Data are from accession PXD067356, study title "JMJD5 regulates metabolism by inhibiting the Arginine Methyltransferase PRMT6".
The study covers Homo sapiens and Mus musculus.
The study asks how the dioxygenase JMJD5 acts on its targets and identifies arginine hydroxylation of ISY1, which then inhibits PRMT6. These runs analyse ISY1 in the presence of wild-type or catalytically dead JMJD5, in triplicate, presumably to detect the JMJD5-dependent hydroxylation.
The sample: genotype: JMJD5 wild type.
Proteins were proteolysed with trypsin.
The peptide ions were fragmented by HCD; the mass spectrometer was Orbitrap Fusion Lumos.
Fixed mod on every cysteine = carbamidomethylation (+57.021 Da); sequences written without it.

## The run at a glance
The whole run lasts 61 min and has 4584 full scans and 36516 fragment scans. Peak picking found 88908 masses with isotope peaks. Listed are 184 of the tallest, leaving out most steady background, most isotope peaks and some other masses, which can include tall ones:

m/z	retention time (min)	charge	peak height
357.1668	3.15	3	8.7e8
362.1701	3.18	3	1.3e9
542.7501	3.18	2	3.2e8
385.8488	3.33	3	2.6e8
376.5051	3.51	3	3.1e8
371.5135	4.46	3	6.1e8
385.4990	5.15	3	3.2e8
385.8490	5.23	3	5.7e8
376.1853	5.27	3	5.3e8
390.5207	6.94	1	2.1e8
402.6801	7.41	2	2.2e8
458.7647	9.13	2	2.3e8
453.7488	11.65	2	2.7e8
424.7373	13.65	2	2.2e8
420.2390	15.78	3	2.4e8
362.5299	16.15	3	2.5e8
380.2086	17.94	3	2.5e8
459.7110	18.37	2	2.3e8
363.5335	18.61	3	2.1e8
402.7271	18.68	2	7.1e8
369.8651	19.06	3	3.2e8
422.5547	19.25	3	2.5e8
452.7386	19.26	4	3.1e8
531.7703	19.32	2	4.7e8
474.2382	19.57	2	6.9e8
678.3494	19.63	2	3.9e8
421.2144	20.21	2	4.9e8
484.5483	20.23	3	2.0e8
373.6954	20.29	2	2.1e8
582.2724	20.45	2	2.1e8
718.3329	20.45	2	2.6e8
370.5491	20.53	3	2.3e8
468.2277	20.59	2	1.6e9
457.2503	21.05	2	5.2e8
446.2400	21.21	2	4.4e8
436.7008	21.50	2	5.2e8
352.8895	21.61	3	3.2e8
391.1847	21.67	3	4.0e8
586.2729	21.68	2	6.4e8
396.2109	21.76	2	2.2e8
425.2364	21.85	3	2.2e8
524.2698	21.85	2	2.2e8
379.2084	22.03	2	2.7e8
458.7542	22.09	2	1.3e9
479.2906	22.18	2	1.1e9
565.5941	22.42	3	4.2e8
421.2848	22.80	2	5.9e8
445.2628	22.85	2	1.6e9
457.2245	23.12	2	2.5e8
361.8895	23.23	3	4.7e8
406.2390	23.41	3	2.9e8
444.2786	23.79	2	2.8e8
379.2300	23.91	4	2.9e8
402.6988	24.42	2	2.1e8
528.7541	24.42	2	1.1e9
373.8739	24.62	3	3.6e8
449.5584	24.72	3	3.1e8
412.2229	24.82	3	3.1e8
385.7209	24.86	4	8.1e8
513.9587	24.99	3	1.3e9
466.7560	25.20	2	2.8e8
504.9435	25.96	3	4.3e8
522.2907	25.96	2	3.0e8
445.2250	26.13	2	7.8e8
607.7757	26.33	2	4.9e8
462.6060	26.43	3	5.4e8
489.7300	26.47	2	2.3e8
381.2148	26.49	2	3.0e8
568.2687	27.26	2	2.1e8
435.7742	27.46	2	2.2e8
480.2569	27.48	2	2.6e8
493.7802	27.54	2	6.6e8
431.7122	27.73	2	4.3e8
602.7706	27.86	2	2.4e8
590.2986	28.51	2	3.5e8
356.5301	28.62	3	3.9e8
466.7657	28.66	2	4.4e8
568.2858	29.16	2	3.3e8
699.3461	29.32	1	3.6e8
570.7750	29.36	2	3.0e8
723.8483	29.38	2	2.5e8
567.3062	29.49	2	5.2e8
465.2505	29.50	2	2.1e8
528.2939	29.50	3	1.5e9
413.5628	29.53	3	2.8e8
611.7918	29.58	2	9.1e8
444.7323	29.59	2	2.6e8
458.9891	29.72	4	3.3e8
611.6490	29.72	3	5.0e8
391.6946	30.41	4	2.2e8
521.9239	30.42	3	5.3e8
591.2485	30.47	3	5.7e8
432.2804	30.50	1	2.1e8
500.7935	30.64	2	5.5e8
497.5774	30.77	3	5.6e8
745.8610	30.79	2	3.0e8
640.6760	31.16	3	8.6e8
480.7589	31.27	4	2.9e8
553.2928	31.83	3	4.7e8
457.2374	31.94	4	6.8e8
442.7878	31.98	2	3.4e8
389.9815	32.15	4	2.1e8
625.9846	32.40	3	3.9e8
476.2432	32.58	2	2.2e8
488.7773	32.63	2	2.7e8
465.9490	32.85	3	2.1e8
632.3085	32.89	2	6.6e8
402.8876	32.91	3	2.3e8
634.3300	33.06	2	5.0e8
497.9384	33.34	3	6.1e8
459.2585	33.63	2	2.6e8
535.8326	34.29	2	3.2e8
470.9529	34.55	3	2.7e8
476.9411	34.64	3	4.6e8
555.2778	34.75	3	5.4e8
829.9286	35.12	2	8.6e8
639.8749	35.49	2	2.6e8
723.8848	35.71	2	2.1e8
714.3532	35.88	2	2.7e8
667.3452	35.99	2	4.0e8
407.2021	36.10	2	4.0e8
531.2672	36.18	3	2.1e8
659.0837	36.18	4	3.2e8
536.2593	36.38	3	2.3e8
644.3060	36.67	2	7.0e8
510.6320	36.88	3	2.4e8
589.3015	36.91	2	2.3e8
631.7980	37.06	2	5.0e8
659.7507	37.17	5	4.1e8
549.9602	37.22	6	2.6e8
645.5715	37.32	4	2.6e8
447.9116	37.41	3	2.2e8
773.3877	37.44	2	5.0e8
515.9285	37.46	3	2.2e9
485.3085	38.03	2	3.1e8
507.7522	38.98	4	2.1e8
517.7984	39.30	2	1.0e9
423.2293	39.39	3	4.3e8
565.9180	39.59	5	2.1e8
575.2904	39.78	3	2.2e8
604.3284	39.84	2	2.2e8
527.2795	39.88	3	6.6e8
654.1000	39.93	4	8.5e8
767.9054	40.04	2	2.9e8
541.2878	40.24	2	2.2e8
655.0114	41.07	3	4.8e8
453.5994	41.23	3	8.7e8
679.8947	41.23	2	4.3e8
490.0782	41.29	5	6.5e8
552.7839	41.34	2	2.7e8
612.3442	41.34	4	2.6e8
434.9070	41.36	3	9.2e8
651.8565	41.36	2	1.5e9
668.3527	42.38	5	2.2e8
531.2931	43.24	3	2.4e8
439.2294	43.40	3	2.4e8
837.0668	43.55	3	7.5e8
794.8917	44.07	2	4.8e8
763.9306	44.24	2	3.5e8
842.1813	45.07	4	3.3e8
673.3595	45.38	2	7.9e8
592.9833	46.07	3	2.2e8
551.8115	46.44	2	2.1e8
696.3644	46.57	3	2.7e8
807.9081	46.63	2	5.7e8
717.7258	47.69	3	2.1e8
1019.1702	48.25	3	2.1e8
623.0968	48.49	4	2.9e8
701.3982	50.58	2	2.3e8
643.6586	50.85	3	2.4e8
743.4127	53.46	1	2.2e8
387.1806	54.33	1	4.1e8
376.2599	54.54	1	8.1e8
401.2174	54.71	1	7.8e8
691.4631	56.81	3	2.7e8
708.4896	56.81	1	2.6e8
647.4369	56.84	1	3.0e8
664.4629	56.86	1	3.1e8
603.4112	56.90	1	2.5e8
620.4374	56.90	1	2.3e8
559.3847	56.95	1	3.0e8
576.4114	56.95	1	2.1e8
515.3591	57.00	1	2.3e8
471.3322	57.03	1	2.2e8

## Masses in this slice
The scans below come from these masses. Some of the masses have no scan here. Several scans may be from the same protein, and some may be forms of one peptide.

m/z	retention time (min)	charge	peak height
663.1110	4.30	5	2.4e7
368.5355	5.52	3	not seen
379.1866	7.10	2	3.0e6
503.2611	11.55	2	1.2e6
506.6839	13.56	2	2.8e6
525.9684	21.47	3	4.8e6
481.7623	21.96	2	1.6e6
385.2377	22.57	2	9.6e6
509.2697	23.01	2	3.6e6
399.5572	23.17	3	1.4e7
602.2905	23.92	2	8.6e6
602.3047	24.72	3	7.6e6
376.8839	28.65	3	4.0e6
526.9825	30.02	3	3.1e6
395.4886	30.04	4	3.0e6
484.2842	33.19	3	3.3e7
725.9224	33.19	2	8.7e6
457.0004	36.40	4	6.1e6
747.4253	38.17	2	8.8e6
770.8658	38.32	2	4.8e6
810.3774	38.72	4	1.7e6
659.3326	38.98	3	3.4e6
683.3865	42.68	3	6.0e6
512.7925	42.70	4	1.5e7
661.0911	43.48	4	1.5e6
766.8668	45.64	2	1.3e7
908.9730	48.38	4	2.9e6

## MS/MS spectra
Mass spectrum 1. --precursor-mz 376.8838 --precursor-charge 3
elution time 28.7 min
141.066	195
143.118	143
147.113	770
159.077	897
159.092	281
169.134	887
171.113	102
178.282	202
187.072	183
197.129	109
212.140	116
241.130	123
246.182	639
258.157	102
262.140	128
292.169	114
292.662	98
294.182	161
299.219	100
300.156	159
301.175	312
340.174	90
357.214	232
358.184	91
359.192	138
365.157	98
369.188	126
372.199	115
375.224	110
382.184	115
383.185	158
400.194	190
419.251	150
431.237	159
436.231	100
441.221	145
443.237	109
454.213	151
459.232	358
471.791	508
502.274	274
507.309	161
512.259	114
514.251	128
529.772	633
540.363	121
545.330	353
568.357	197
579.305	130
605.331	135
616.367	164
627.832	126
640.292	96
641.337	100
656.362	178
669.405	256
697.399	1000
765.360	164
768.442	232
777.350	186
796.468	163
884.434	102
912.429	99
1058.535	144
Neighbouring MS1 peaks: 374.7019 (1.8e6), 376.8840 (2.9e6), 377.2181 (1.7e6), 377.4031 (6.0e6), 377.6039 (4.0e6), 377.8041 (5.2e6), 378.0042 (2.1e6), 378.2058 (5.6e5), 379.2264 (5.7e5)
Hits: {"DRVVNLAVDK": "fairly confident"}
Source protein: WD repeat-containing protein 3 (WDR3, Q9UNX4)
Assignments: 147.11 [y1], 262.14 [y2], 545.33 [y5], 507.31 [y9²⁺], 292.66 [b5²⁺], 697.40 [b6], 768.44 [b7], 669.41 [a6]

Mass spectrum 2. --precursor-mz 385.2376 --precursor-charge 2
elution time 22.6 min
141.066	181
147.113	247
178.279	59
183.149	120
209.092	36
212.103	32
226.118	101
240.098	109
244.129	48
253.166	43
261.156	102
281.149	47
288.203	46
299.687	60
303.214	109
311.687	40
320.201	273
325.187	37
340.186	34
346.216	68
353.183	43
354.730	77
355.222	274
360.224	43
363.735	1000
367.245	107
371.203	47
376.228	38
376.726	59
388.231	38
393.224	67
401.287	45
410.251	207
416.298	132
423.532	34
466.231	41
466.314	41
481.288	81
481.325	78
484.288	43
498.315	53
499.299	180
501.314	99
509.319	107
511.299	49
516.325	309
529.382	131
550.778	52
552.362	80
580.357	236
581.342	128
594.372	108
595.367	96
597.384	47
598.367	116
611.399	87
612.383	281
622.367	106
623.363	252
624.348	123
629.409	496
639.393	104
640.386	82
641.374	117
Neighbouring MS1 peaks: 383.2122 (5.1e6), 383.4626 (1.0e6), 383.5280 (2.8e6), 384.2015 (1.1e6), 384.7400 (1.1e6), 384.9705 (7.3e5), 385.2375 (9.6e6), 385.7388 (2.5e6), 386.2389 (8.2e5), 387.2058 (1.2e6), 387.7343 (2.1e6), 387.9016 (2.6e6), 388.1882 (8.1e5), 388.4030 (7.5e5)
Hits: {"[+43.0058]-LPRVGGK": "fairly confident"}
Source protein: Leucine--tRNA ligase, cytoplasmic (Lars1, Q6ZPT2, Mus musculus)
Assignments: 147.11 [y1], 261.16 [y3], 360.22 [y4], 516.33 [y5], 410.25 [b3], 509.32 [b4], 623.36 [b6], 244.13 [y3-NH3], 499.30 [y5-NH3], 393.22 [b3-NH3], 481.33 [a4], 595.37 [a6], 376.73 [parent-NH3²⁺]

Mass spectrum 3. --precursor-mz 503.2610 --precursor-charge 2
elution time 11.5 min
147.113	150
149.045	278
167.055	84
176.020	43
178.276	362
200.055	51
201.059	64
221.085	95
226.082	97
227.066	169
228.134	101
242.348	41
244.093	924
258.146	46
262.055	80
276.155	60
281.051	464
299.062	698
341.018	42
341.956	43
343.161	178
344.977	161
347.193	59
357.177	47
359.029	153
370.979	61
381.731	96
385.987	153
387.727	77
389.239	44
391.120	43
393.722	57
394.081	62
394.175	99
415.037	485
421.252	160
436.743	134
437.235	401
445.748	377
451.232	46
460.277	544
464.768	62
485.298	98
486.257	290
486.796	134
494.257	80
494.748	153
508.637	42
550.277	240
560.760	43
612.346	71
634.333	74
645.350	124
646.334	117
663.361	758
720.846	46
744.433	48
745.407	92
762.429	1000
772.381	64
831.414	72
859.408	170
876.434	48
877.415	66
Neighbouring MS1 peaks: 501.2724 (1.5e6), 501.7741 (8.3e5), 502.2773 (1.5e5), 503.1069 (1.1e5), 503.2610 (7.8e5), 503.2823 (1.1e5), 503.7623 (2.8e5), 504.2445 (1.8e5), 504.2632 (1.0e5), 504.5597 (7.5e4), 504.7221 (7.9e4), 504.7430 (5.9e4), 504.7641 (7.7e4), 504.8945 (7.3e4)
Hits: {"DQVLRCSK": "confident"}
Source protein: Exosome complex component RRP45 (EXOSC9, Q06265)
Assignments: 147.11 [y1], 394.18 [y3], 550.28 [y4], 663.36 [y5], 762.43 [y6], 445.75 [y7²⁺], 244.09 [b2], 343.16 [b3], 612.35 [b5], 772.38 [b6], 859.41 [b7], 645.35 [y5-H2O], 646.33 [y5-NH3], 745.41 [y6-NH3], 436.74 [y7-H2O²⁺], 437.24 [y7-NH3²⁺], 226.08 [b2-H2O], 227.07 [b2-NH3], 831.41 [a7], 494.26 [parent-H2O²⁺], 494.75 [parent-NH3²⁺], 228.13 [int. QV]

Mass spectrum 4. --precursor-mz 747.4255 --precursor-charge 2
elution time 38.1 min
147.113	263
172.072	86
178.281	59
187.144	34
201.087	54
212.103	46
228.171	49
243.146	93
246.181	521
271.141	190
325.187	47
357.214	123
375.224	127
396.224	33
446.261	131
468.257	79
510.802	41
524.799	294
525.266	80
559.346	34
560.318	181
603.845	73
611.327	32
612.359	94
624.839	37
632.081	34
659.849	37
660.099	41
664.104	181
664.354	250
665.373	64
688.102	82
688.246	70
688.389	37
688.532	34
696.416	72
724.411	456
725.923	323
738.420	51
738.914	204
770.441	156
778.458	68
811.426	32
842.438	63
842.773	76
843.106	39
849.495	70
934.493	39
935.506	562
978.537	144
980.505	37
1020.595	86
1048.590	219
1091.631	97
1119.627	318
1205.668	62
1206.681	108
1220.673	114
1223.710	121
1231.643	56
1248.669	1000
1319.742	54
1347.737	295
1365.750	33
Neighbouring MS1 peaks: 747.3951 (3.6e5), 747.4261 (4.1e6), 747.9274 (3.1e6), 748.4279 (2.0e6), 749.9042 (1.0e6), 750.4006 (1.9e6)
Hits: {"[+43.0058]-GAVPRSIPNLAEVK": "fairly confident"}
Source protein: Protein deacetylase HDAC6 (HDAC6, Q9UBN7)
Assignments: 147.11 [y1], 246.18 [y2], 375.22 [y3], 446.26 [y4], 559.35 [y5], 770.44 [y7], 1223.71 [y11], 612.36 [y11²⁺], 172.07 [b2], 271.14 [b3], 611.33 [b6], 724.41 [b7], 935.51 [b9], 468.26 [b9²⁺], 1048.59 [b10], 524.80 [b10²⁺], 1119.63 [b11], 560.32 [b11²⁺], 1248.67 [b12], 624.84 [b12²⁺], 1347.74 [b13], 228.17 [y2-H2O], 357.21 [y3-H2O], 1206.68 [y11-NH3], 603.85 [y11-NH3²⁺], 1231.64 [b12-NH3], 665.37 [b13-H2O²⁺], 243.15 [a3], 696.42 [a7], 1020.60 [a10], 1091.63 [a11], 1220.67 [a12], 1319.74 [a13], 738.42 [parent-H2O²⁺], 738.91 [parent-NH3²⁺], 201.09 [int. AE], 212.10 [int. PN], 325.19 [int. IPN], 396.22 [int. PNLA], 525.27 [int. PNLAE]

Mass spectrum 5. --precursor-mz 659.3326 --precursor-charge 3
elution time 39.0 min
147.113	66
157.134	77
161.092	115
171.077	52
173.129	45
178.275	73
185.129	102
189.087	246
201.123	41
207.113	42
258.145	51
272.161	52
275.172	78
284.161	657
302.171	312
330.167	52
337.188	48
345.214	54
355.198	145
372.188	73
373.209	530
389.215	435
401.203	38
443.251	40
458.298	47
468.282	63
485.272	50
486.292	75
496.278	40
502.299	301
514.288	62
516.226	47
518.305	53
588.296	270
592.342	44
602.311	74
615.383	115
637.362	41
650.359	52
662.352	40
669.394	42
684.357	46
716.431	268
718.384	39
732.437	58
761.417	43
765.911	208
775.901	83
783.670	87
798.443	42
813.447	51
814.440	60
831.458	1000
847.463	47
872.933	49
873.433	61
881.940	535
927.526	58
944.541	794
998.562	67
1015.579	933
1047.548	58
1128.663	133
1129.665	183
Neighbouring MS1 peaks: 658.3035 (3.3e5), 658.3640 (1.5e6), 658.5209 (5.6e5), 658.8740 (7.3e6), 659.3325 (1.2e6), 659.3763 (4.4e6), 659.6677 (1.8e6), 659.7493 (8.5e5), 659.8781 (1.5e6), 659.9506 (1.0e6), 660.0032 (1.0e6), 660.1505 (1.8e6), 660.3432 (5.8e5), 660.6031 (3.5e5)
Hits: {"[+43.0058]-GIPDDRDGLFDTIQRSK": "doubtful"}
Source protein: Ubiquitin carboxyl-terminal hydrolase 9X (USP9X, Q93008) (or a close relative), if the peptide is right
Assignments: 147.11 [y1], 518.31 [y4], 732.44 [y6], 847.46 [y7], 718.38 [y12²⁺], 775.90 [y13²⁺], 881.94 [y15²⁺], 588.30 [y15³⁺], 872.93 [y15-H2O²⁺], 873.43 [y15-NH3²⁺]

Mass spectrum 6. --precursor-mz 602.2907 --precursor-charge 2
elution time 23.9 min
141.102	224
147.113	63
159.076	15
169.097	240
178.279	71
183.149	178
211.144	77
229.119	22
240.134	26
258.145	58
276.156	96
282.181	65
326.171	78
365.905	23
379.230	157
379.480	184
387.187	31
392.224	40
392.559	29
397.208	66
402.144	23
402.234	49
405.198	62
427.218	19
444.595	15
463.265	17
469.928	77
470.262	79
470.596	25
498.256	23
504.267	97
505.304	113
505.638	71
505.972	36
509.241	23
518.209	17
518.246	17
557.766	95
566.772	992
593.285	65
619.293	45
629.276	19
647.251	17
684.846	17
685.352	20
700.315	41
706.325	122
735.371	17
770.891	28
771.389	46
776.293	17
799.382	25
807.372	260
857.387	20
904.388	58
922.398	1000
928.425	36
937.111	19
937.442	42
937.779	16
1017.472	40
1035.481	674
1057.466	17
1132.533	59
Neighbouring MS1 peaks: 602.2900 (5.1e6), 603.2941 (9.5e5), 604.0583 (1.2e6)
Hits: {"APIDTSDVEEK": "confident"}
Source protein: Exosome complex component RRP45 (EXOSC9, Q06265)
Assignments: 147.11 [y1], 276.16 [y2], 405.20 [y3], 504.27 [y4], 619.29 [y5], 706.33 [y6], 807.37 [y7], 922.40 [y8], 1035.48 [y9], 518.25 [y9²⁺], 1132.53 [y10], 566.77 [y10²⁺], 169.10 [b2], 282.18 [b3], 397.21 [b4], 498.26 [b5], 700.32 [b7], 799.38 [b8], 928.43 [b9], 1057.47 [b10], 258.15 [y2-H2O], 387.19 [y3-H2O], 904.39 [y8-H2O], 1017.47 [y9-H2O], 509.24 [y9-H2O²⁺], 557.77 [y10-H2O²⁺], 141.10 [a2], 470.26 [a5], 771.39 [a8], 593.29 [parent-H2O²⁺], 183.15 [int. PI-CO], 211.14 [int. PI], 229.12 [int. ID], 326.17 [int. PID], 427.22 [int. PIDT], 629.28 [int. PIDTSD]

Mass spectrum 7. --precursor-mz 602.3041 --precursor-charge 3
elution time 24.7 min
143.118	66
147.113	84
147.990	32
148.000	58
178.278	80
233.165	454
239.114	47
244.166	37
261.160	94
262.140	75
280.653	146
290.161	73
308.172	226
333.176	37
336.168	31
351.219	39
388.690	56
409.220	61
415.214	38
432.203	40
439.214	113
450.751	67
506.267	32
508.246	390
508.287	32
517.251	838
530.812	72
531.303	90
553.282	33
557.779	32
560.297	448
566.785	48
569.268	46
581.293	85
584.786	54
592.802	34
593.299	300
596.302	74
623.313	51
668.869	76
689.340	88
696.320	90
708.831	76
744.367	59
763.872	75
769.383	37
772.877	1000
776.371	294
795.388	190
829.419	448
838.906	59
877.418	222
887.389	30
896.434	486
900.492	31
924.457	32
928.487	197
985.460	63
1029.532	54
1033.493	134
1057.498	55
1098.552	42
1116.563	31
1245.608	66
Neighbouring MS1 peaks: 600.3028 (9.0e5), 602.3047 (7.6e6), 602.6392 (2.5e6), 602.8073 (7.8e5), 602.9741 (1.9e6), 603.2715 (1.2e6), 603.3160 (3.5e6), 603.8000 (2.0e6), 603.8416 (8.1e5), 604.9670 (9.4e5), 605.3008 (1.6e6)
Hits: {"FLGPREEVTSEPRCK": "confident"}
Source protein: NEDD4-binding protein 2-like 2 (N4BP2L2, Q92802)
Assignments: 147.11 [y1], 560.30 [y4], 280.65 [y4²⁺], 689.34 [y5], 776.37 [y6], 388.69 [y6²⁺], 877.42 [y7], 439.21 [y7²⁺], 744.37 [y12²⁺], 772.88 [y13²⁺], 553.28 [y14³⁺], 261.16 [b2], 829.42 [b7], 415.21 [b7²⁺], 928.49 [b8], 1029.53 [b9], 1116.56 [b10], 1245.61 [b11], 623.31 [b11²⁺], 336.17 [y5-H2O²⁺], 763.87 [y13-H2O²⁺], 506.27 [b9-H2O²⁺], 1098.55 [b10-H2O], 233.17 [a2], 900.49 [a8], 596.30 [parent-H2O³⁺]

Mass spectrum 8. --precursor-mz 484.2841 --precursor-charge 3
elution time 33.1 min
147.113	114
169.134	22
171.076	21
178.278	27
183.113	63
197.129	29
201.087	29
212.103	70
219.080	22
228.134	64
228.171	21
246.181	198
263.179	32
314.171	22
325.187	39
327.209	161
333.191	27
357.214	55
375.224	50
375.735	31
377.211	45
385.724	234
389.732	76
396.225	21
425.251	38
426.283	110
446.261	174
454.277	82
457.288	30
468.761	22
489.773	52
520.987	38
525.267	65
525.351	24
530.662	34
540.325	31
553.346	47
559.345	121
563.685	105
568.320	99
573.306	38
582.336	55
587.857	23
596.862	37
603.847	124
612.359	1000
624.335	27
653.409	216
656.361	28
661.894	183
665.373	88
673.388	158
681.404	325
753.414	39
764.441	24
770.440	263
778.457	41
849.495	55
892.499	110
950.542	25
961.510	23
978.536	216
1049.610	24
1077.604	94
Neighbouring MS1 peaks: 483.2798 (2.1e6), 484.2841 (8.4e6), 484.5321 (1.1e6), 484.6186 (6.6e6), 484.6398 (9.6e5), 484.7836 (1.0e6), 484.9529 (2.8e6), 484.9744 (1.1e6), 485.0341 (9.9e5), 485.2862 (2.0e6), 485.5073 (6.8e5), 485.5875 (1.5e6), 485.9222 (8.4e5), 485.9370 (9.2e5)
Against scan 4, the neutral mass is about 43.01 Da lighter. Shared peaks include scan 4's y1, y2, y3, y4, y5, y7 and y11²⁺. Moved by the same mass: that scan's b3 to 228.13, b6 to 568.32, b7 to 681.40, b9 to 892.50.
Hits: {"GAVPRSIPNLAEVK": "confident"}
Source protein: Protein deacetylase HDAC6 (HDAC6, Q9UBN7)
Assignments: 147.11 [y1], 246.18 [y2], 375.22 [y3], 446.26 [y4], 559.35 [y5], 673.39 [y6], 770.44 [y7], 385.72 [y7²⁺], 612.36 [y11²⁺], 661.89 [y12²⁺], 228.13 [b3], 325.19 [b4], 568.32 [b6], 681.40 [b7], 778.46 [b8], 389.73 [b8²⁺], 892.50 [b9], 228.17 [y2-H2O], 357.21 [y3-H2O], 656.36 [y6-NH3], 753.41 [y7-NH3], 377.21 [y7-NH3²⁺], 603.85 [y11-NH3²⁺], 540.33 [a6], 653.41 [a7], 169.13 [int. VP-CO], 197.13 [int. VP], 201.09 [int. AE], 212.10 [int. PN], 314.17 [int. LAE], 396.23 [int. PNLA], 454.28 [int. PRSI], 525.27 [int. PNLAE], 624.34 [int. PNLAEV], 665.37 [int. PRSIPN]

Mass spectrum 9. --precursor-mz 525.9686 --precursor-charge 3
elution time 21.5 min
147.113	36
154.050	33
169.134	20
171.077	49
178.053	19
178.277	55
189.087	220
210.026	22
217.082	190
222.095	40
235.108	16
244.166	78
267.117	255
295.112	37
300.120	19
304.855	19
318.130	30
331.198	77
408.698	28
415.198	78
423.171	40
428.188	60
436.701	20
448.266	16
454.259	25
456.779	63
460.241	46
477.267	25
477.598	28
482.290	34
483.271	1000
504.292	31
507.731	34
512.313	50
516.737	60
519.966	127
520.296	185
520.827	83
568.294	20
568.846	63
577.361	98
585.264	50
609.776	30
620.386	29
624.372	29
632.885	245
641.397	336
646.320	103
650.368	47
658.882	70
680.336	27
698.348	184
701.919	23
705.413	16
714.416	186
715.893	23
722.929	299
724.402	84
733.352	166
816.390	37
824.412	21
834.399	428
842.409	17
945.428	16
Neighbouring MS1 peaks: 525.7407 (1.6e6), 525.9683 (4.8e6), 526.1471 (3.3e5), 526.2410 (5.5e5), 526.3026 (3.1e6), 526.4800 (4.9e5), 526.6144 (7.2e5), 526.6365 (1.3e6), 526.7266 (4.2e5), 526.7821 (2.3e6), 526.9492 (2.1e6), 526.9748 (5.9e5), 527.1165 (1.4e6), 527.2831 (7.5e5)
Hits: unknown

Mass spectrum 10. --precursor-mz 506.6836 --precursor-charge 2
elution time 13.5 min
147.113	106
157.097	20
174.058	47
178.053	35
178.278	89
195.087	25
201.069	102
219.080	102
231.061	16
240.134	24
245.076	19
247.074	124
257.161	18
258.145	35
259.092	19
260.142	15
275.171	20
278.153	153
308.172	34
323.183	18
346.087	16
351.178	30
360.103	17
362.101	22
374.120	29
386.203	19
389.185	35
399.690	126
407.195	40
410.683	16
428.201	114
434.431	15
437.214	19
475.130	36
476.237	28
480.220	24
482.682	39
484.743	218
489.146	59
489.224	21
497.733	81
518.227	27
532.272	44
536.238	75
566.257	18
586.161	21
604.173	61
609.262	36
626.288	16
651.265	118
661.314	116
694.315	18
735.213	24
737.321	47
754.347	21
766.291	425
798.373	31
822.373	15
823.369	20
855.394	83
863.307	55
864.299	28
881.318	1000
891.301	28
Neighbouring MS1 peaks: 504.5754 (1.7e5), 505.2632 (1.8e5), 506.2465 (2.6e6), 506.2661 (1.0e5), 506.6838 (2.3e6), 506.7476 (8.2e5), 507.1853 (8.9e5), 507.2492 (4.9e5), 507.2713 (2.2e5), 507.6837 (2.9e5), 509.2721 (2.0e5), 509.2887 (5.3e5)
Hits: {"MDDDEEMK": "confident"}
Source protein: Ubiquitin carboxyl-terminal hydrolase 9X (USP9X, Q93008) (or a close relative)
Assignments: 147.11 [y1], 278.15 [y2], 407.20 [y3], 536.24 [y4], 651.27 [y5], 766.29 [y6], 881.32 [y7], 247.07 [b2], 362.10 [b3], 735.21 [b6], 260.14 [y2-H2O], 389.19 [y3-H2O], 518.23 [y4-H2O], 863.31 [y7-H2O], 864.30 [y7-NH3], 219.08 [a2], 231.06 [int. DD], 245.08 [int. DE], 259.09 [int. EE], 346.09 [int. DDD], 360.10 [int. DDE], 374.12 [int. DEE], 475.13 [int. DDDE], 489.15 [int. DDEE]

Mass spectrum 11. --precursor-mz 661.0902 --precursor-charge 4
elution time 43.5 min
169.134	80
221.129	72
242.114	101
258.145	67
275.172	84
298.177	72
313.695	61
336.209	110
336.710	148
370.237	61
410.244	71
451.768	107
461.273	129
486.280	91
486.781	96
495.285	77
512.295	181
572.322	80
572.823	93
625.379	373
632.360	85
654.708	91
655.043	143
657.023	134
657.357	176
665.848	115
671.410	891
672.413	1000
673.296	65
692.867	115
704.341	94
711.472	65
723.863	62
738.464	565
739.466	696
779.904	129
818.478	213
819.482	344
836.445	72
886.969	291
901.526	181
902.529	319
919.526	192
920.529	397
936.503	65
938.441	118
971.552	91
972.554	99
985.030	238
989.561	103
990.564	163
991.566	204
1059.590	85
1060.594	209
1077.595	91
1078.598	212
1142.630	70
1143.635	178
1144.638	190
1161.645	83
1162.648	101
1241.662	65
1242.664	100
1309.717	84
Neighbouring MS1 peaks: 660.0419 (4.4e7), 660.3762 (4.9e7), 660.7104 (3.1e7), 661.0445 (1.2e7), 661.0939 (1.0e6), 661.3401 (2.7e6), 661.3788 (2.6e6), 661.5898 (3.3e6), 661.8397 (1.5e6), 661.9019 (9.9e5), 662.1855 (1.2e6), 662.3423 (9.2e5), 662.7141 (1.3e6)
Hits: {"TGNDWVPVTIIDVRGHSYLQENK": "fairly confident"}
Source protein: NEDD4-binding protein 2-like 2 (N4BP2L2, Q92802)
Assignments: 665.85 [y11²⁺], 779.90 [y13²⁺], 836.45 [y14²⁺], 886.97 [y15²⁺], 936.50 [y16²⁺], 985.03 [y17²⁺], 657.02 [y17³⁺], 673.30 [b6], 657.36 [y17³⁺ 13C]
Apparently also in the isolation window: NRQILLYSATFPLSVQK, charge 3, m/z 660.04; its peaks: 275.17 [y2], 461.27 [y4], 512.30 [b4], 625.38 [b5], 671.41 [y6], 738.46 [b6], 818.48 [y7], 901.53 [b7], 919.53 [y8], 990.56 [y9], 1059.59 [b9], 1077.60 [y10]

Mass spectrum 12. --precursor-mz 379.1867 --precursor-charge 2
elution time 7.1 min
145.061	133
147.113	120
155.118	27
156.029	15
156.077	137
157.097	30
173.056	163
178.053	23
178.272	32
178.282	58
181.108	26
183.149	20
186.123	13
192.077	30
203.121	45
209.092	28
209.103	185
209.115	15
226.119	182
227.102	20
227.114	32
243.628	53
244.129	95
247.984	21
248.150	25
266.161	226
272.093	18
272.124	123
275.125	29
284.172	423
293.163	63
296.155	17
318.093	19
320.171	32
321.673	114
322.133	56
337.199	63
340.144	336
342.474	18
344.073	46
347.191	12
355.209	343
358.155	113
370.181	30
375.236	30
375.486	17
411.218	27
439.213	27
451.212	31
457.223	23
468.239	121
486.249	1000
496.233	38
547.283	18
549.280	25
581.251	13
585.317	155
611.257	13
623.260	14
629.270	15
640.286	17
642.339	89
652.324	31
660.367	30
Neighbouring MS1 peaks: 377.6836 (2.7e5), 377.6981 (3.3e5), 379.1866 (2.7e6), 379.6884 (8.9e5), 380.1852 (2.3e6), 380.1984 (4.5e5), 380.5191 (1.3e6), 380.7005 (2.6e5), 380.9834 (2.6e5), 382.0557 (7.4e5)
Hits: {"DGVMAHK": "confident"}
Source protein: Ubiquitin carboxyl-terminal hydrolase 9X (USP9X, Q93008) (or a close relative)
Assignments: 147.11 [y1], 284.17 [y2], 355.21 [y3], 486.25 [y4], 243.63 [y4²⁺], 585.32 [y5], 293.16 [y5²⁺], 642.34 [y6], 321.67 [y6²⁺], 173.06 [b2], 272.12 [b3], 611.26 [b6], 266.16 [y2-H2O], 337.20 [y3-H2O], 468.24 [y4-H2O], 145.06 [a2], 244.13 [a3], 370.18 [parent-H2O²⁺], 157.10 [int. GV], 181.11 [int. AH-CO], 209.10 [int. AH], 340.14 [int. MAH], 439.21 [int. VMAH]

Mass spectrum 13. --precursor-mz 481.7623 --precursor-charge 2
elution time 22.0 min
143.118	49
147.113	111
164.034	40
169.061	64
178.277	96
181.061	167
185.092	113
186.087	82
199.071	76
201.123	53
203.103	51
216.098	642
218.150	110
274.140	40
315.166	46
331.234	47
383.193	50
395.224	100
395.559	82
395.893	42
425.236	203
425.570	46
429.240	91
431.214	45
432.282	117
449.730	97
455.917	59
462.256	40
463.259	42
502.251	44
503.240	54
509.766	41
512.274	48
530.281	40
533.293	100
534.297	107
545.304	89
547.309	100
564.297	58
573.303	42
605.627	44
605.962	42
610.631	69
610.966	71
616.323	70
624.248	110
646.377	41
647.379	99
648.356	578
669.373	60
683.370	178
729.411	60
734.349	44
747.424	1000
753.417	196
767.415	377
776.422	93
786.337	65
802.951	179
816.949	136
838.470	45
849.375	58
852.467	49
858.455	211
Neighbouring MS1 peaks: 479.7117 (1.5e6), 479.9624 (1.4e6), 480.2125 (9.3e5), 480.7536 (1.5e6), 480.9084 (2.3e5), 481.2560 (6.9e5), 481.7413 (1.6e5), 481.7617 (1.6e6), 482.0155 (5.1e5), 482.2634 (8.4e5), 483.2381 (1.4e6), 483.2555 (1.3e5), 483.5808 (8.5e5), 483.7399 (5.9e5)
Hits: {"SQVTDTLAK": "confident"}
Source protein: Cytochrome b5 reductase 4 (CYB5R4, Q7L1T6)
Assignments: 147.11 [y1], 218.15 [y2], 331.23 [y3], 432.28 [y4], 547.31 [y5], 648.36 [y6], 747.42 [y7], 216.10 [b2], 315.17 [b3], 201.12 [y2-NH3], 530.28 [y5-NH3], 729.41 [y7-H2O], 858.46 [y8-NH3], 429.24 [y8-H2O²⁺], 199.07 [b2-NH3], 431.21 [int. TDTL]

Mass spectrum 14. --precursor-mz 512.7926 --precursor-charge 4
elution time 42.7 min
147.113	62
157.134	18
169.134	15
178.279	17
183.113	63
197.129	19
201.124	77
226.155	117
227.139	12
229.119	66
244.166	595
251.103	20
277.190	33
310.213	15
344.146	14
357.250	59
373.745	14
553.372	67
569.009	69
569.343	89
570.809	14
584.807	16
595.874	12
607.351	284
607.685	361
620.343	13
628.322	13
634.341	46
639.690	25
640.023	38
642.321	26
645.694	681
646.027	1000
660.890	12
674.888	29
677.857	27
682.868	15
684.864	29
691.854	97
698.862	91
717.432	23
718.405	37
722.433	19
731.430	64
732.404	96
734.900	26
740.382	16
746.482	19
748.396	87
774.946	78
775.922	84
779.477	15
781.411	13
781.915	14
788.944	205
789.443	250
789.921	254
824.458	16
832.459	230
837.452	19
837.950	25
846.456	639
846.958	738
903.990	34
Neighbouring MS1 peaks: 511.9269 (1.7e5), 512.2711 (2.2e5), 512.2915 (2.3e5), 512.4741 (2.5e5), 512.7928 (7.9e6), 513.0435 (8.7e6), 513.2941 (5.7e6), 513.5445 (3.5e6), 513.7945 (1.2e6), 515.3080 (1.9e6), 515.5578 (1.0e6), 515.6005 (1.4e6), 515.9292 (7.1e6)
Hits: {"LDDMINRPRWVVPVLPK": "confident"}
Source protein: Ubiquitin carboxyl-terminal hydrolase 9X (USP9X, Q93008) (or a close relative)
Assignments: 147.11 [y1], 244.17 [y2], 357.25 [y3], 553.37 [y5], 277.19 [y5²⁺], 595.87 [y10²⁺], 569.01 [y14³⁺], 607.35 [y15³⁺], 645.69 [y16³⁺], 229.12 [b2], 344.15 [b3], 698.86 [b11²⁺], 748.40 [b12²⁺], 846.46 [b14²⁺], 226.16 [y2-H2O], 227.14 [y2-NH3], 722.43 [y12-NH3²⁺], 837.45 [b14-H2O²⁺], 837.95 [b14-NH3²⁺], 201.12 [a2], 169.13 [int. VP-CO], 197.13 [int. VP], 310.21 [int. PVL], 569.34 [y14³⁺ 13C], 607.69 [y15³⁺ 13C], 646.03 [y16³⁺ 13C], 846.96 [b14²⁺ 13C]

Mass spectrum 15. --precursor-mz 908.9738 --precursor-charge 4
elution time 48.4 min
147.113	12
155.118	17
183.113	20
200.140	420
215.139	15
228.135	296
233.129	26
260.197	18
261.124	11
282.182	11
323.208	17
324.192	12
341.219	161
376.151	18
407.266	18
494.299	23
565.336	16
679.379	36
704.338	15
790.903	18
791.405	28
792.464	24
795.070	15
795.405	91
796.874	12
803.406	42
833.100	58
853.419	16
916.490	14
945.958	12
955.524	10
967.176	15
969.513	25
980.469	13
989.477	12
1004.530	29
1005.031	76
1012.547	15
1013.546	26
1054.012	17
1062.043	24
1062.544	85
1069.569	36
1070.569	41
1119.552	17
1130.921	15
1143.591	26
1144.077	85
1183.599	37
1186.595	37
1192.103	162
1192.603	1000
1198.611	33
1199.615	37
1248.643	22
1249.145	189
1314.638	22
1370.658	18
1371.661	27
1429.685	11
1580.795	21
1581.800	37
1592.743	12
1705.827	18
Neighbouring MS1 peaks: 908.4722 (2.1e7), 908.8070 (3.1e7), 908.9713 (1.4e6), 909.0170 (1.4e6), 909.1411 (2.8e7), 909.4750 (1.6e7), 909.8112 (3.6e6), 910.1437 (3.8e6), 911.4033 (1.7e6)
Hits: unknown

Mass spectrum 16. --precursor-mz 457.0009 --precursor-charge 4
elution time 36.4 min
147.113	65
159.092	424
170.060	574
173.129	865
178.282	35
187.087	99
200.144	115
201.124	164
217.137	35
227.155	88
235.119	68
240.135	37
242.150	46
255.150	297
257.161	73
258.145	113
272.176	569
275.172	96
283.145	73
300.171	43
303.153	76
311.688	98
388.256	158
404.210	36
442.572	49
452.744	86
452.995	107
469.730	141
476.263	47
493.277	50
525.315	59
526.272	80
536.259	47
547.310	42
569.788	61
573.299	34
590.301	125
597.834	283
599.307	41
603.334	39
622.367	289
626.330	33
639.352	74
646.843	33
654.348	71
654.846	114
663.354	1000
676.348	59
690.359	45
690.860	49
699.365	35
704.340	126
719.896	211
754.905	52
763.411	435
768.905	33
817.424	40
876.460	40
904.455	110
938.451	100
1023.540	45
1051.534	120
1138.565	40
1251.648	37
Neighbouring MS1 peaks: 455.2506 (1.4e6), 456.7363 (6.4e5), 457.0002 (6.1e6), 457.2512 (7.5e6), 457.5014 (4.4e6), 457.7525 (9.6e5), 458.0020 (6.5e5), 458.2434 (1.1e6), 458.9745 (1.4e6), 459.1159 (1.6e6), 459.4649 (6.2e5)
Hits: {"WISIMTERSVPHLQK": "confident"}
Source protein: Annexin A2 (ANXA2, P07355) (or a close relative)
Assignments: 147.11 [y1], 275.17 [y2], 388.26 [y3], 525.32 [y4], 622.37 [y5], 311.69 [y5²⁺], 547.31 [y9²⁺], 597.83 [y10²⁺], 663.35 [y11²⁺], 442.57 [y11³⁺], 719.90 [y12²⁺], 763.41 [y13²⁺], 300.17 [b2], 257.16 [y2-H2O], 258.15 [y2-NH3], 654.35 [y11-H2O²⁺], 654.85 [y11-NH3²⁺], 754.91 [y13-NH3²⁺], 272.18 [a2], 452.74 [parent-NH3⁴⁺], 173.13 [int. IS-CO], 201.12 [int. IS], 235.12 [int. PH], 242.15 [int. LQ], 476.26 [int. PHLQ], 159.09 [W immonium], 453.00 [parent-NH3⁴⁺ 13C]

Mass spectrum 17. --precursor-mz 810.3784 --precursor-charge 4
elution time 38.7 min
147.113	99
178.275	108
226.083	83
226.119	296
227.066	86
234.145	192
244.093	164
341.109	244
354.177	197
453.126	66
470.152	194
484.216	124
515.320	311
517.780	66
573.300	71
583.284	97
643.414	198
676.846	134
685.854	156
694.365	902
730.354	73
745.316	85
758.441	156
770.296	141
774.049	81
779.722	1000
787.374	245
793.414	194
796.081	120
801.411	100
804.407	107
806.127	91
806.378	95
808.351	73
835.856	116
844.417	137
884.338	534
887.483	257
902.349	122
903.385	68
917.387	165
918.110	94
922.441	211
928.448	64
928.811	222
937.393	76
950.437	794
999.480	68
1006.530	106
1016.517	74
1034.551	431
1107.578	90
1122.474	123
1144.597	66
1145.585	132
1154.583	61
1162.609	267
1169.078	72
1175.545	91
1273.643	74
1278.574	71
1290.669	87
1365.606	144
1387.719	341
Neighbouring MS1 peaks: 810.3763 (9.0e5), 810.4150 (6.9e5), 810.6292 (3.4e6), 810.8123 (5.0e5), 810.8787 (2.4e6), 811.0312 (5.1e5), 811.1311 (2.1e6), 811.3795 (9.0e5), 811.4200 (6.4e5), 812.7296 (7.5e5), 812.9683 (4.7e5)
Hits: {"QDNESNVDPRDDVFGYPQQFEDKPALSK": "confident"}
Source protein: Ubiquitin carboxyl-terminal hydrolase 9X (USP9X, Q93008)
Assignments: 147.11 [y1], 234.15 [y2], 515.32 [y5], 643.41 [y6], 758.44 [y7], 887.48 [y8], 1034.55 [y9], 517.78 [y9²⁺], 1162.61 [y10], 1290.67 [y11], 1387.72 [y12], 694.37 [y12²⁺], 804.41 [y14²⁺], 1169.08 [y20²⁺], 779.72 [y20³⁺], 918.11 [y24³⁺], 244.09 [b2], 902.35 [b8], 1144.60 [y10-H2O], 1145.59 [y10-NH3], 573.30 [y10-NH3²⁺], 1273.64 [y11-NH3], 685.85 [y12-NH3²⁺], 226.08 [b2-H2O], 227.07 [b2-NH3], 341.11 [b3-NH3], 470.15 [b4-NH3], 770.30 [b7-NH3], 884.34 [b8-H2O], 835.86 [b15-H2O²⁺], 917.39 [b16-H2O²⁺], 806.13 [parent-NH3⁴⁺], 226.12 [int. PQ], 354.18 [int. PQQ], 484.22 [int. DPRD], 583.28 [int. PRDDV], 730.35 [int. PRDDVF], 745.32 [int. PQQFED], 806.38 [parent-NH3⁴⁺ 13C]

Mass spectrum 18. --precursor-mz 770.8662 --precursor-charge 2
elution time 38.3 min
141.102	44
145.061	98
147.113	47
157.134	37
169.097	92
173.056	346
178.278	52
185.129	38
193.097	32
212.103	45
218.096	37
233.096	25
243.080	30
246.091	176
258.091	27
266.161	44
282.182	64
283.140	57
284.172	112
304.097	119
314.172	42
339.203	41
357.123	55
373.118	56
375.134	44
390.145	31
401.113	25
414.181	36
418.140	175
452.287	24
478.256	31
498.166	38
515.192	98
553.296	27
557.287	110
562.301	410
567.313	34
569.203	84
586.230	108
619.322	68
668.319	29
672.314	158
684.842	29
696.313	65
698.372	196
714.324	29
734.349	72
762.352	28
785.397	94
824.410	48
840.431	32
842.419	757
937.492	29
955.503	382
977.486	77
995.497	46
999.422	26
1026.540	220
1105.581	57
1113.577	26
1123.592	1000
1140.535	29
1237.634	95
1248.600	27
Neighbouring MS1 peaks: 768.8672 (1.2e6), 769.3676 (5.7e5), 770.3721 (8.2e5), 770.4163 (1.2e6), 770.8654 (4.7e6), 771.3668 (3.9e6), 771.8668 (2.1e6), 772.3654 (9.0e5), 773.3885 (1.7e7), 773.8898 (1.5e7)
Hits: {"[+43.0058]-EMNPALGIDCLHK": "fairly confident"}
Source protein: T-complex protein 1 subunit epsilon (CCT5, P48643)
Assignments: 147.11 [y1], 284.17 [y2], 557.29 [y4], 672.31 [y5], 785.40 [y6], 842.42 [y7], 955.50 [y8], 478.26 [y8²⁺], 1026.54 [y9], 1123.59 [y10], 562.30 [y10²⁺], 1237.63 [y11], 619.32 [y11²⁺], 684.84 [y12²⁺], 173.06 [b1], 304.10 [b2], 418.14 [b3], 515.19 [b4], 586.23 [b5], 266.16 [y2-H2O], 824.41 [y7-H2O], 937.49 [y8-H2O], 1105.58 [y10-H2O], 553.30 [y10-H2O²⁺], 401.11 [b3-NH3], 498.17 [b4-NH3], 569.20 [b5-NH3], 145.06 [a1], 390.15 [a3], 762.35 [parent-NH3²⁺], 141.10 [int. PA-CO], 157.13 [int. AL-CO], 169.10 [int. PA], 185.13 [int. AL], 212.10 [int. NP], 218.10 [int. MN-CO], 246.09 [int. MN], 282.18 [int. PAL], 283.14 [int. NPA], 339.20 [int. PALG], 414.18 [int. MNPA], 452.29 [int. PALGI], 567.31 [int. PALGID]

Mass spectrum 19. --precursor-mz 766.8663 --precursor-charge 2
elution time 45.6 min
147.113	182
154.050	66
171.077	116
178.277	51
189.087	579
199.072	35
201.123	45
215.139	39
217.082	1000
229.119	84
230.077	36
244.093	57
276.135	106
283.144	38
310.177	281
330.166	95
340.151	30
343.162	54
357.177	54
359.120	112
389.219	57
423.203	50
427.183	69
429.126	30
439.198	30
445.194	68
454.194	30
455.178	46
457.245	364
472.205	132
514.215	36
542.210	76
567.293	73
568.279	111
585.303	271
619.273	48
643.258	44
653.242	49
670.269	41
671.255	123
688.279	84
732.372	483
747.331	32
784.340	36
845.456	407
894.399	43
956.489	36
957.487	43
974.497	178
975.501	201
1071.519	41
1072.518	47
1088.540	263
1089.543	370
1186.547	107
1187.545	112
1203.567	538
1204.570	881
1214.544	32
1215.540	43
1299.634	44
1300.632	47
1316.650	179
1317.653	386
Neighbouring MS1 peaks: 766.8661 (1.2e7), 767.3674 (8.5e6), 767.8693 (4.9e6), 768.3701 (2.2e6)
Hits: {"SEIDNELFQFYK": "confident"}
Source protein: NEDD4-binding protein 2-like 2 (N4BP2L2, Q92802)
Assignments: 147.11 [y1], 310.18 [y2], 457.25 [y3], 585.30 [y4], 732.37 [y5], 845.46 [y6], 974.50 [y7], 1088.54 [y8], 1203.57 [y9], 1316.65 [y10], 217.08 [b2], 330.17 [b3], 445.19 [b4], 688.28 [b6], 567.29 [y4-H2O], 568.28 [y4-NH3], 956.49 [y7-H2O], 1071.52 [y8-NH3], 1186.55 [y9-NH3], 1299.63 [y10-NH3], 199.07 [b2-H2O], 427.18 [b4-H2O], 542.21 [b5-NH3], 670.27 [b6-H2O], 671.26 [b6-NH3], 784.34 [b7-NH3], 189.09 [a2], 201.12 [int. ID-CO], 229.12 [int. ID], 230.08 [int. DN], 244.09 [int. NE], 276.14 [int. FQ], 343.16 [int. IDN], 357.18 [int. NEL], 359.12 [int. DNE], 389.22 [int. LFQ], 423.20 [int. FQF], 439.20 [int. QFY], 472.21 [int. EIDN], 957.49 [y7-H2O 13C], 975.50 [y7 13C], 1072.52 [y8-NH3 13C], 1187.55 [y9-NH3 13C], 1300.63 [y10-NH3 13C]

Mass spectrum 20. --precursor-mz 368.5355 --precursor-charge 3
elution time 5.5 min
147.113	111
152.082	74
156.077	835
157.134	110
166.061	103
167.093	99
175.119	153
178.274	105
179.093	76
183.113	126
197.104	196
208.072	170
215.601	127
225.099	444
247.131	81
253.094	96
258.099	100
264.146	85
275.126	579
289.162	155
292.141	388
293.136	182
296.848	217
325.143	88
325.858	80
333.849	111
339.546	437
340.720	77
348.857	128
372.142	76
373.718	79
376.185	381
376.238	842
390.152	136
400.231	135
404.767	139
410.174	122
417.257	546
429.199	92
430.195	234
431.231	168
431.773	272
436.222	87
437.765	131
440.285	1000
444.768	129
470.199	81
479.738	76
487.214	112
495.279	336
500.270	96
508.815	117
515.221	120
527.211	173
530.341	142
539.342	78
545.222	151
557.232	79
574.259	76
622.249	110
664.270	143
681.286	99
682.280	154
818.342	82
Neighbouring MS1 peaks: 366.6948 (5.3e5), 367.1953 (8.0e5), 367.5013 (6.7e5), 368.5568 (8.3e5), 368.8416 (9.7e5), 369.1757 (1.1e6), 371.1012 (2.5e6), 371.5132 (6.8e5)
Hits: {"NDRTSLNRK": "fairly confident"}
Source protein: Large ribosomal subunit protein mL46 (MRPL46, Q9H2W6)
Assignments: 147.11 [y1], 417.26 [y3], 530.34 [y4], 437.77 [y7²⁺], 495.28 [y8²⁺], 574.26 [b5], 400.23 [y3-NH3], 470.20 [b4-NH3], 557.23 [b5-NH3]

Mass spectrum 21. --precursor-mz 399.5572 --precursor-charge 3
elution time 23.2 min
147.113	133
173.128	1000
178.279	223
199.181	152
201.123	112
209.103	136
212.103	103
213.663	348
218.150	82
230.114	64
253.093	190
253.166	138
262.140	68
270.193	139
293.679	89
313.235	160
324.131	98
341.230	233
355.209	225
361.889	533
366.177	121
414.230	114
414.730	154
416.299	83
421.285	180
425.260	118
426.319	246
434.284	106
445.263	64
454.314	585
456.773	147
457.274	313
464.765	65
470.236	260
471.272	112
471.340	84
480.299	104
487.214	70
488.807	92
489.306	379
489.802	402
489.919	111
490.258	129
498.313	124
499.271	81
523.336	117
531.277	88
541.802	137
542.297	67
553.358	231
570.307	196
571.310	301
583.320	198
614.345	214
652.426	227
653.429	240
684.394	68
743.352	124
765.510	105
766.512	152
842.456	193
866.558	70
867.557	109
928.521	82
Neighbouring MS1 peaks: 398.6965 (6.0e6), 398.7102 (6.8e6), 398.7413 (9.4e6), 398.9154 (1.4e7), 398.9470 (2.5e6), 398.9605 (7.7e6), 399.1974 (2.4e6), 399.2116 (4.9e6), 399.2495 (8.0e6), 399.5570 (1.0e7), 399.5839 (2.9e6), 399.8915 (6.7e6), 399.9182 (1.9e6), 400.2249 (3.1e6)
Hits: {"LRAICLDHAK": "confident"}
Source protein: Ubiquitin carboxyl-terminal hydrolase 9X (USP9X, Q93008)
Assignments: 147.11 [y1], 218.15 [y2], 355.21 [y3], 470.24 [y4], 583.32 [y5], 743.35 [y6], 270.19 [b2], 341.23 [b3], 454.31 [b4], 614.35 [b5], 842.46 [b7], 490.26 [b8²⁺], 201.12 [y2-NH3], 253.17 [b2-NH3], 313.24 [a3], 426.32 [a4], 324.13 [int. DHA], 366.18 [int. LDH]
Apparently also in the isolation window: TVQTIVHRLK, charge 3, m/z 398.92; its peaks: 416.30 [y3], 553.36 [y4], 652.43 [y5], 765.51 [y6], 866.56 [y7]

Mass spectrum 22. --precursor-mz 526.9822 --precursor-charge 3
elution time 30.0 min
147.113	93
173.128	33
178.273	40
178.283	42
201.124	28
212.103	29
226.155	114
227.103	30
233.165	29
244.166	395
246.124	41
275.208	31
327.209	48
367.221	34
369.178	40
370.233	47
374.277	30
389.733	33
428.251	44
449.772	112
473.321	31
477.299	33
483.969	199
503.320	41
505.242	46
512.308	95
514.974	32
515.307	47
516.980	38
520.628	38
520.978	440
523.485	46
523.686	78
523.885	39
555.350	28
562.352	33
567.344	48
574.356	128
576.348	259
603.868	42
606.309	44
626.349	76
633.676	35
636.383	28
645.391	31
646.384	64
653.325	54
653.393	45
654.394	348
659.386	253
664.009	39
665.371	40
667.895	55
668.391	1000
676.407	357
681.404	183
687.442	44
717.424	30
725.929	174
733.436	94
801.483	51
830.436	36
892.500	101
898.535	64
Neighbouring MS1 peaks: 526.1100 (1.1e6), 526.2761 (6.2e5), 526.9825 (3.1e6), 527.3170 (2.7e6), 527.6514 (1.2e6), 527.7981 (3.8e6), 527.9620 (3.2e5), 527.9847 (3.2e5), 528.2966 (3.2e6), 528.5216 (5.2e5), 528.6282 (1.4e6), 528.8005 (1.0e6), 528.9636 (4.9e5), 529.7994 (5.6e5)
Relative to scan 8, the neutral mass is about 128.09 Da heavier. The peaks in common include scan 8's b7, b8²⁺, b9 and y1. Shifted by that mass: scan 8's y2 to 374.28 (y3 here), y3 to 503.32 (y4 here), y4 to 574.36 (y5 here), y5 to 687.44 (y6 here), y6 to 801.48 (y7 here).
Hits: {"GAVPRSIPNLAEVKK": "confident"}
Source protein: Protein deacetylase HDAC6 (HDAC6, Q9UBN7)
Assignments: 147.11 [y1], 275.21 [y2], 374.28 [y3], 503.32 [y4], 574.36 [y5], 687.44 [y6], 801.48 [y7], 898.54 [y8], 449.77 [y8²⁺], 676.41 [y12²⁺], 681.40 [b7], 389.73 [b8²⁺], 892.50 [b9], 667.90 [y12-NH3²⁺], 717.42 [y13-NH3²⁺], 520.98 [parent-H2O³⁺], 428.25 [int. AEVK], 665.37 [int. PRSIPN]

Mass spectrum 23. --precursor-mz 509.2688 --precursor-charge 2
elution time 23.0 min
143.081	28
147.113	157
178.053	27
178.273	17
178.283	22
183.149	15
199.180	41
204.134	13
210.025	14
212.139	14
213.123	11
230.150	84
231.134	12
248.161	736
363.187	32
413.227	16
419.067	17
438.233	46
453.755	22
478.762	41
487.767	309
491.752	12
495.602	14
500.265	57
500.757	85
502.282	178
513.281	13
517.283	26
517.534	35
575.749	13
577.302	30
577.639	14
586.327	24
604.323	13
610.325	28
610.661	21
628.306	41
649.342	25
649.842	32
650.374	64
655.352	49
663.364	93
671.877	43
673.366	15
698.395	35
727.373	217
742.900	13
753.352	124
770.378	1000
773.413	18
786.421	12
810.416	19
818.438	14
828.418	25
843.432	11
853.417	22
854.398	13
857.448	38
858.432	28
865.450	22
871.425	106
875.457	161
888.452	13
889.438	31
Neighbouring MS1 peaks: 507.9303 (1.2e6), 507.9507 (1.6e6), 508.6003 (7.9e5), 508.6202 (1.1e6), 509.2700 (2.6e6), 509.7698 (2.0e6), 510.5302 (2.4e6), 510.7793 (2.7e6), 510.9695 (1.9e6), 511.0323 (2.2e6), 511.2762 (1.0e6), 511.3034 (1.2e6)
Hits: {"[+43.0058]-VGGRLEDTK": "fairly confident"}
Source protein: T-complex protein 1 subunit epsilon (CCT5, P48643)
Assignments: 147.11 [y1], 248.16 [y2], 363.19 [y3], 818.44 [y7], 875.46 [y8], 438.23 [y8²⁺], 143.08 [b1], 413.23 [b4], 655.35 [b6], 770.38 [b7], 871.43 [b8], 230.15 [y2-H2O], 231.13 [y2-NH3], 857.45 [y8-H2O], 858.43 [y8-NH3], 753.35 [b7-NH3], 853.42 [b8-H2O], 854.40 [b8-NH3], 843.43 [a8], 500.27 [parent-H2O²⁺], 500.76 [parent-NH3²⁺]

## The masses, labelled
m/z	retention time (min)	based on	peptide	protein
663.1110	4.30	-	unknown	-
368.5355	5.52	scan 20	NDRTSLNRK	MRPL46
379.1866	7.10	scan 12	DGVMAHK	USP9X (or a close relative)
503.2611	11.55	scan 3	DQVLRCSK	EXOSC9
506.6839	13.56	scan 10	MDDDEEMK	USP9X (or a close relative)
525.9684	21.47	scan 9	unknown	-
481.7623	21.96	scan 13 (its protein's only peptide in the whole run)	SQVTDTLAK	CYB5R4 (rests on one peptide)
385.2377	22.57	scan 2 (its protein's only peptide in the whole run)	[+43.0058]-LPRVGGK	Lars1 (rests on one peptide)
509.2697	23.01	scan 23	[+43.0058]-VGGRLEDTK	CCT5
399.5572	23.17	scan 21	LRAICLDHAK	USP9X
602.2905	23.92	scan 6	APIDTSDVEEK	EXOSC9
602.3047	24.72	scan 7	FLGPREEVTSEPRCK	N4BP2L2
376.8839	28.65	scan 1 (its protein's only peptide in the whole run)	DRVVNLAVDK	WDR3 (rests on one peptide)
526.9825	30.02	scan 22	GAVPRSIPNLAEVKK	HDAC6
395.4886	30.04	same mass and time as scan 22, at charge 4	GAVPRSIPNLAEVKK	HDAC6
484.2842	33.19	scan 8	GAVPRSIPNLAEVK	HDAC6
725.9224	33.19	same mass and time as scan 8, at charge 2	GAVPRSIPNLAEVK	HDAC6
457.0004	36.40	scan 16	WISIMTERSVPHLQK	ANXA2 (or a close relative)
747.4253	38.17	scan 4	[+43.0058]-GAVPRSIPNLAEVK	HDAC6
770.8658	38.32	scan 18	[+43.0058]-EMNPALGIDCLHK	CCT5
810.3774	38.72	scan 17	QDNESNVDPRDDVFGYPQQFEDKPALSK	USP9X
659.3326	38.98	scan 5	[+43.0058]-GIPDDRDGLFDTIQRSK (only a guess)	USP9X (or a close relative), if the peptide is right
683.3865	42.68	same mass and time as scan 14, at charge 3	LDDMINRPRWVVPVLPK	USP9X (or a close relative)
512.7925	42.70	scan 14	LDDMINRPRWVVPVLPK	USP9X (or a close relative)
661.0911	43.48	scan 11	TGNDWVPVTIIDVRGHSYLQENK	N4BP2L2
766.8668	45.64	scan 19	SEIDNELFQFYK	N4BP2L2
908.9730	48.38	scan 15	unknown	-

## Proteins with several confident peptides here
- Scans 3 and 6: 2 peptides of Exosome complex component RRP45 (EXOSC9, Q06265). These scans cover residues 245-252 and 301-311 of its 439 residues.
- Scans 4, 8 and 22: 2 peptides of Protein deacetylase HDAC6 (HDAC6, Q9UBN7). These scans cover residues 38-52 of its 1215 residues.
- Scans 7, 11 and 19: 3 peptides of NEDD4-binding protein 2-like 2 (N4BP2L2, Q92802). These scans cover residues 10-24, 50-72 and 166-177 of its 583 residues.
- Scans 10, 12, 14, 17 and 21: 5 peptides of Ubiquitin carboxyl-terminal hydrolase 9X (USP9X, Q93008). These scans cover residues 75-91, 500-506, 1057-1066, 1605-1632 and 1910-1917 of its 2554 residues. 3 of the peptides could also come from a close relative. Scan 5 may belong here too.
- Scans 18 and 23: 2 peptides of T-complex protein 1 subunit epsilon (CCT5, P48643). These scans cover residues 215-223 and 484-496 of its 541 residues.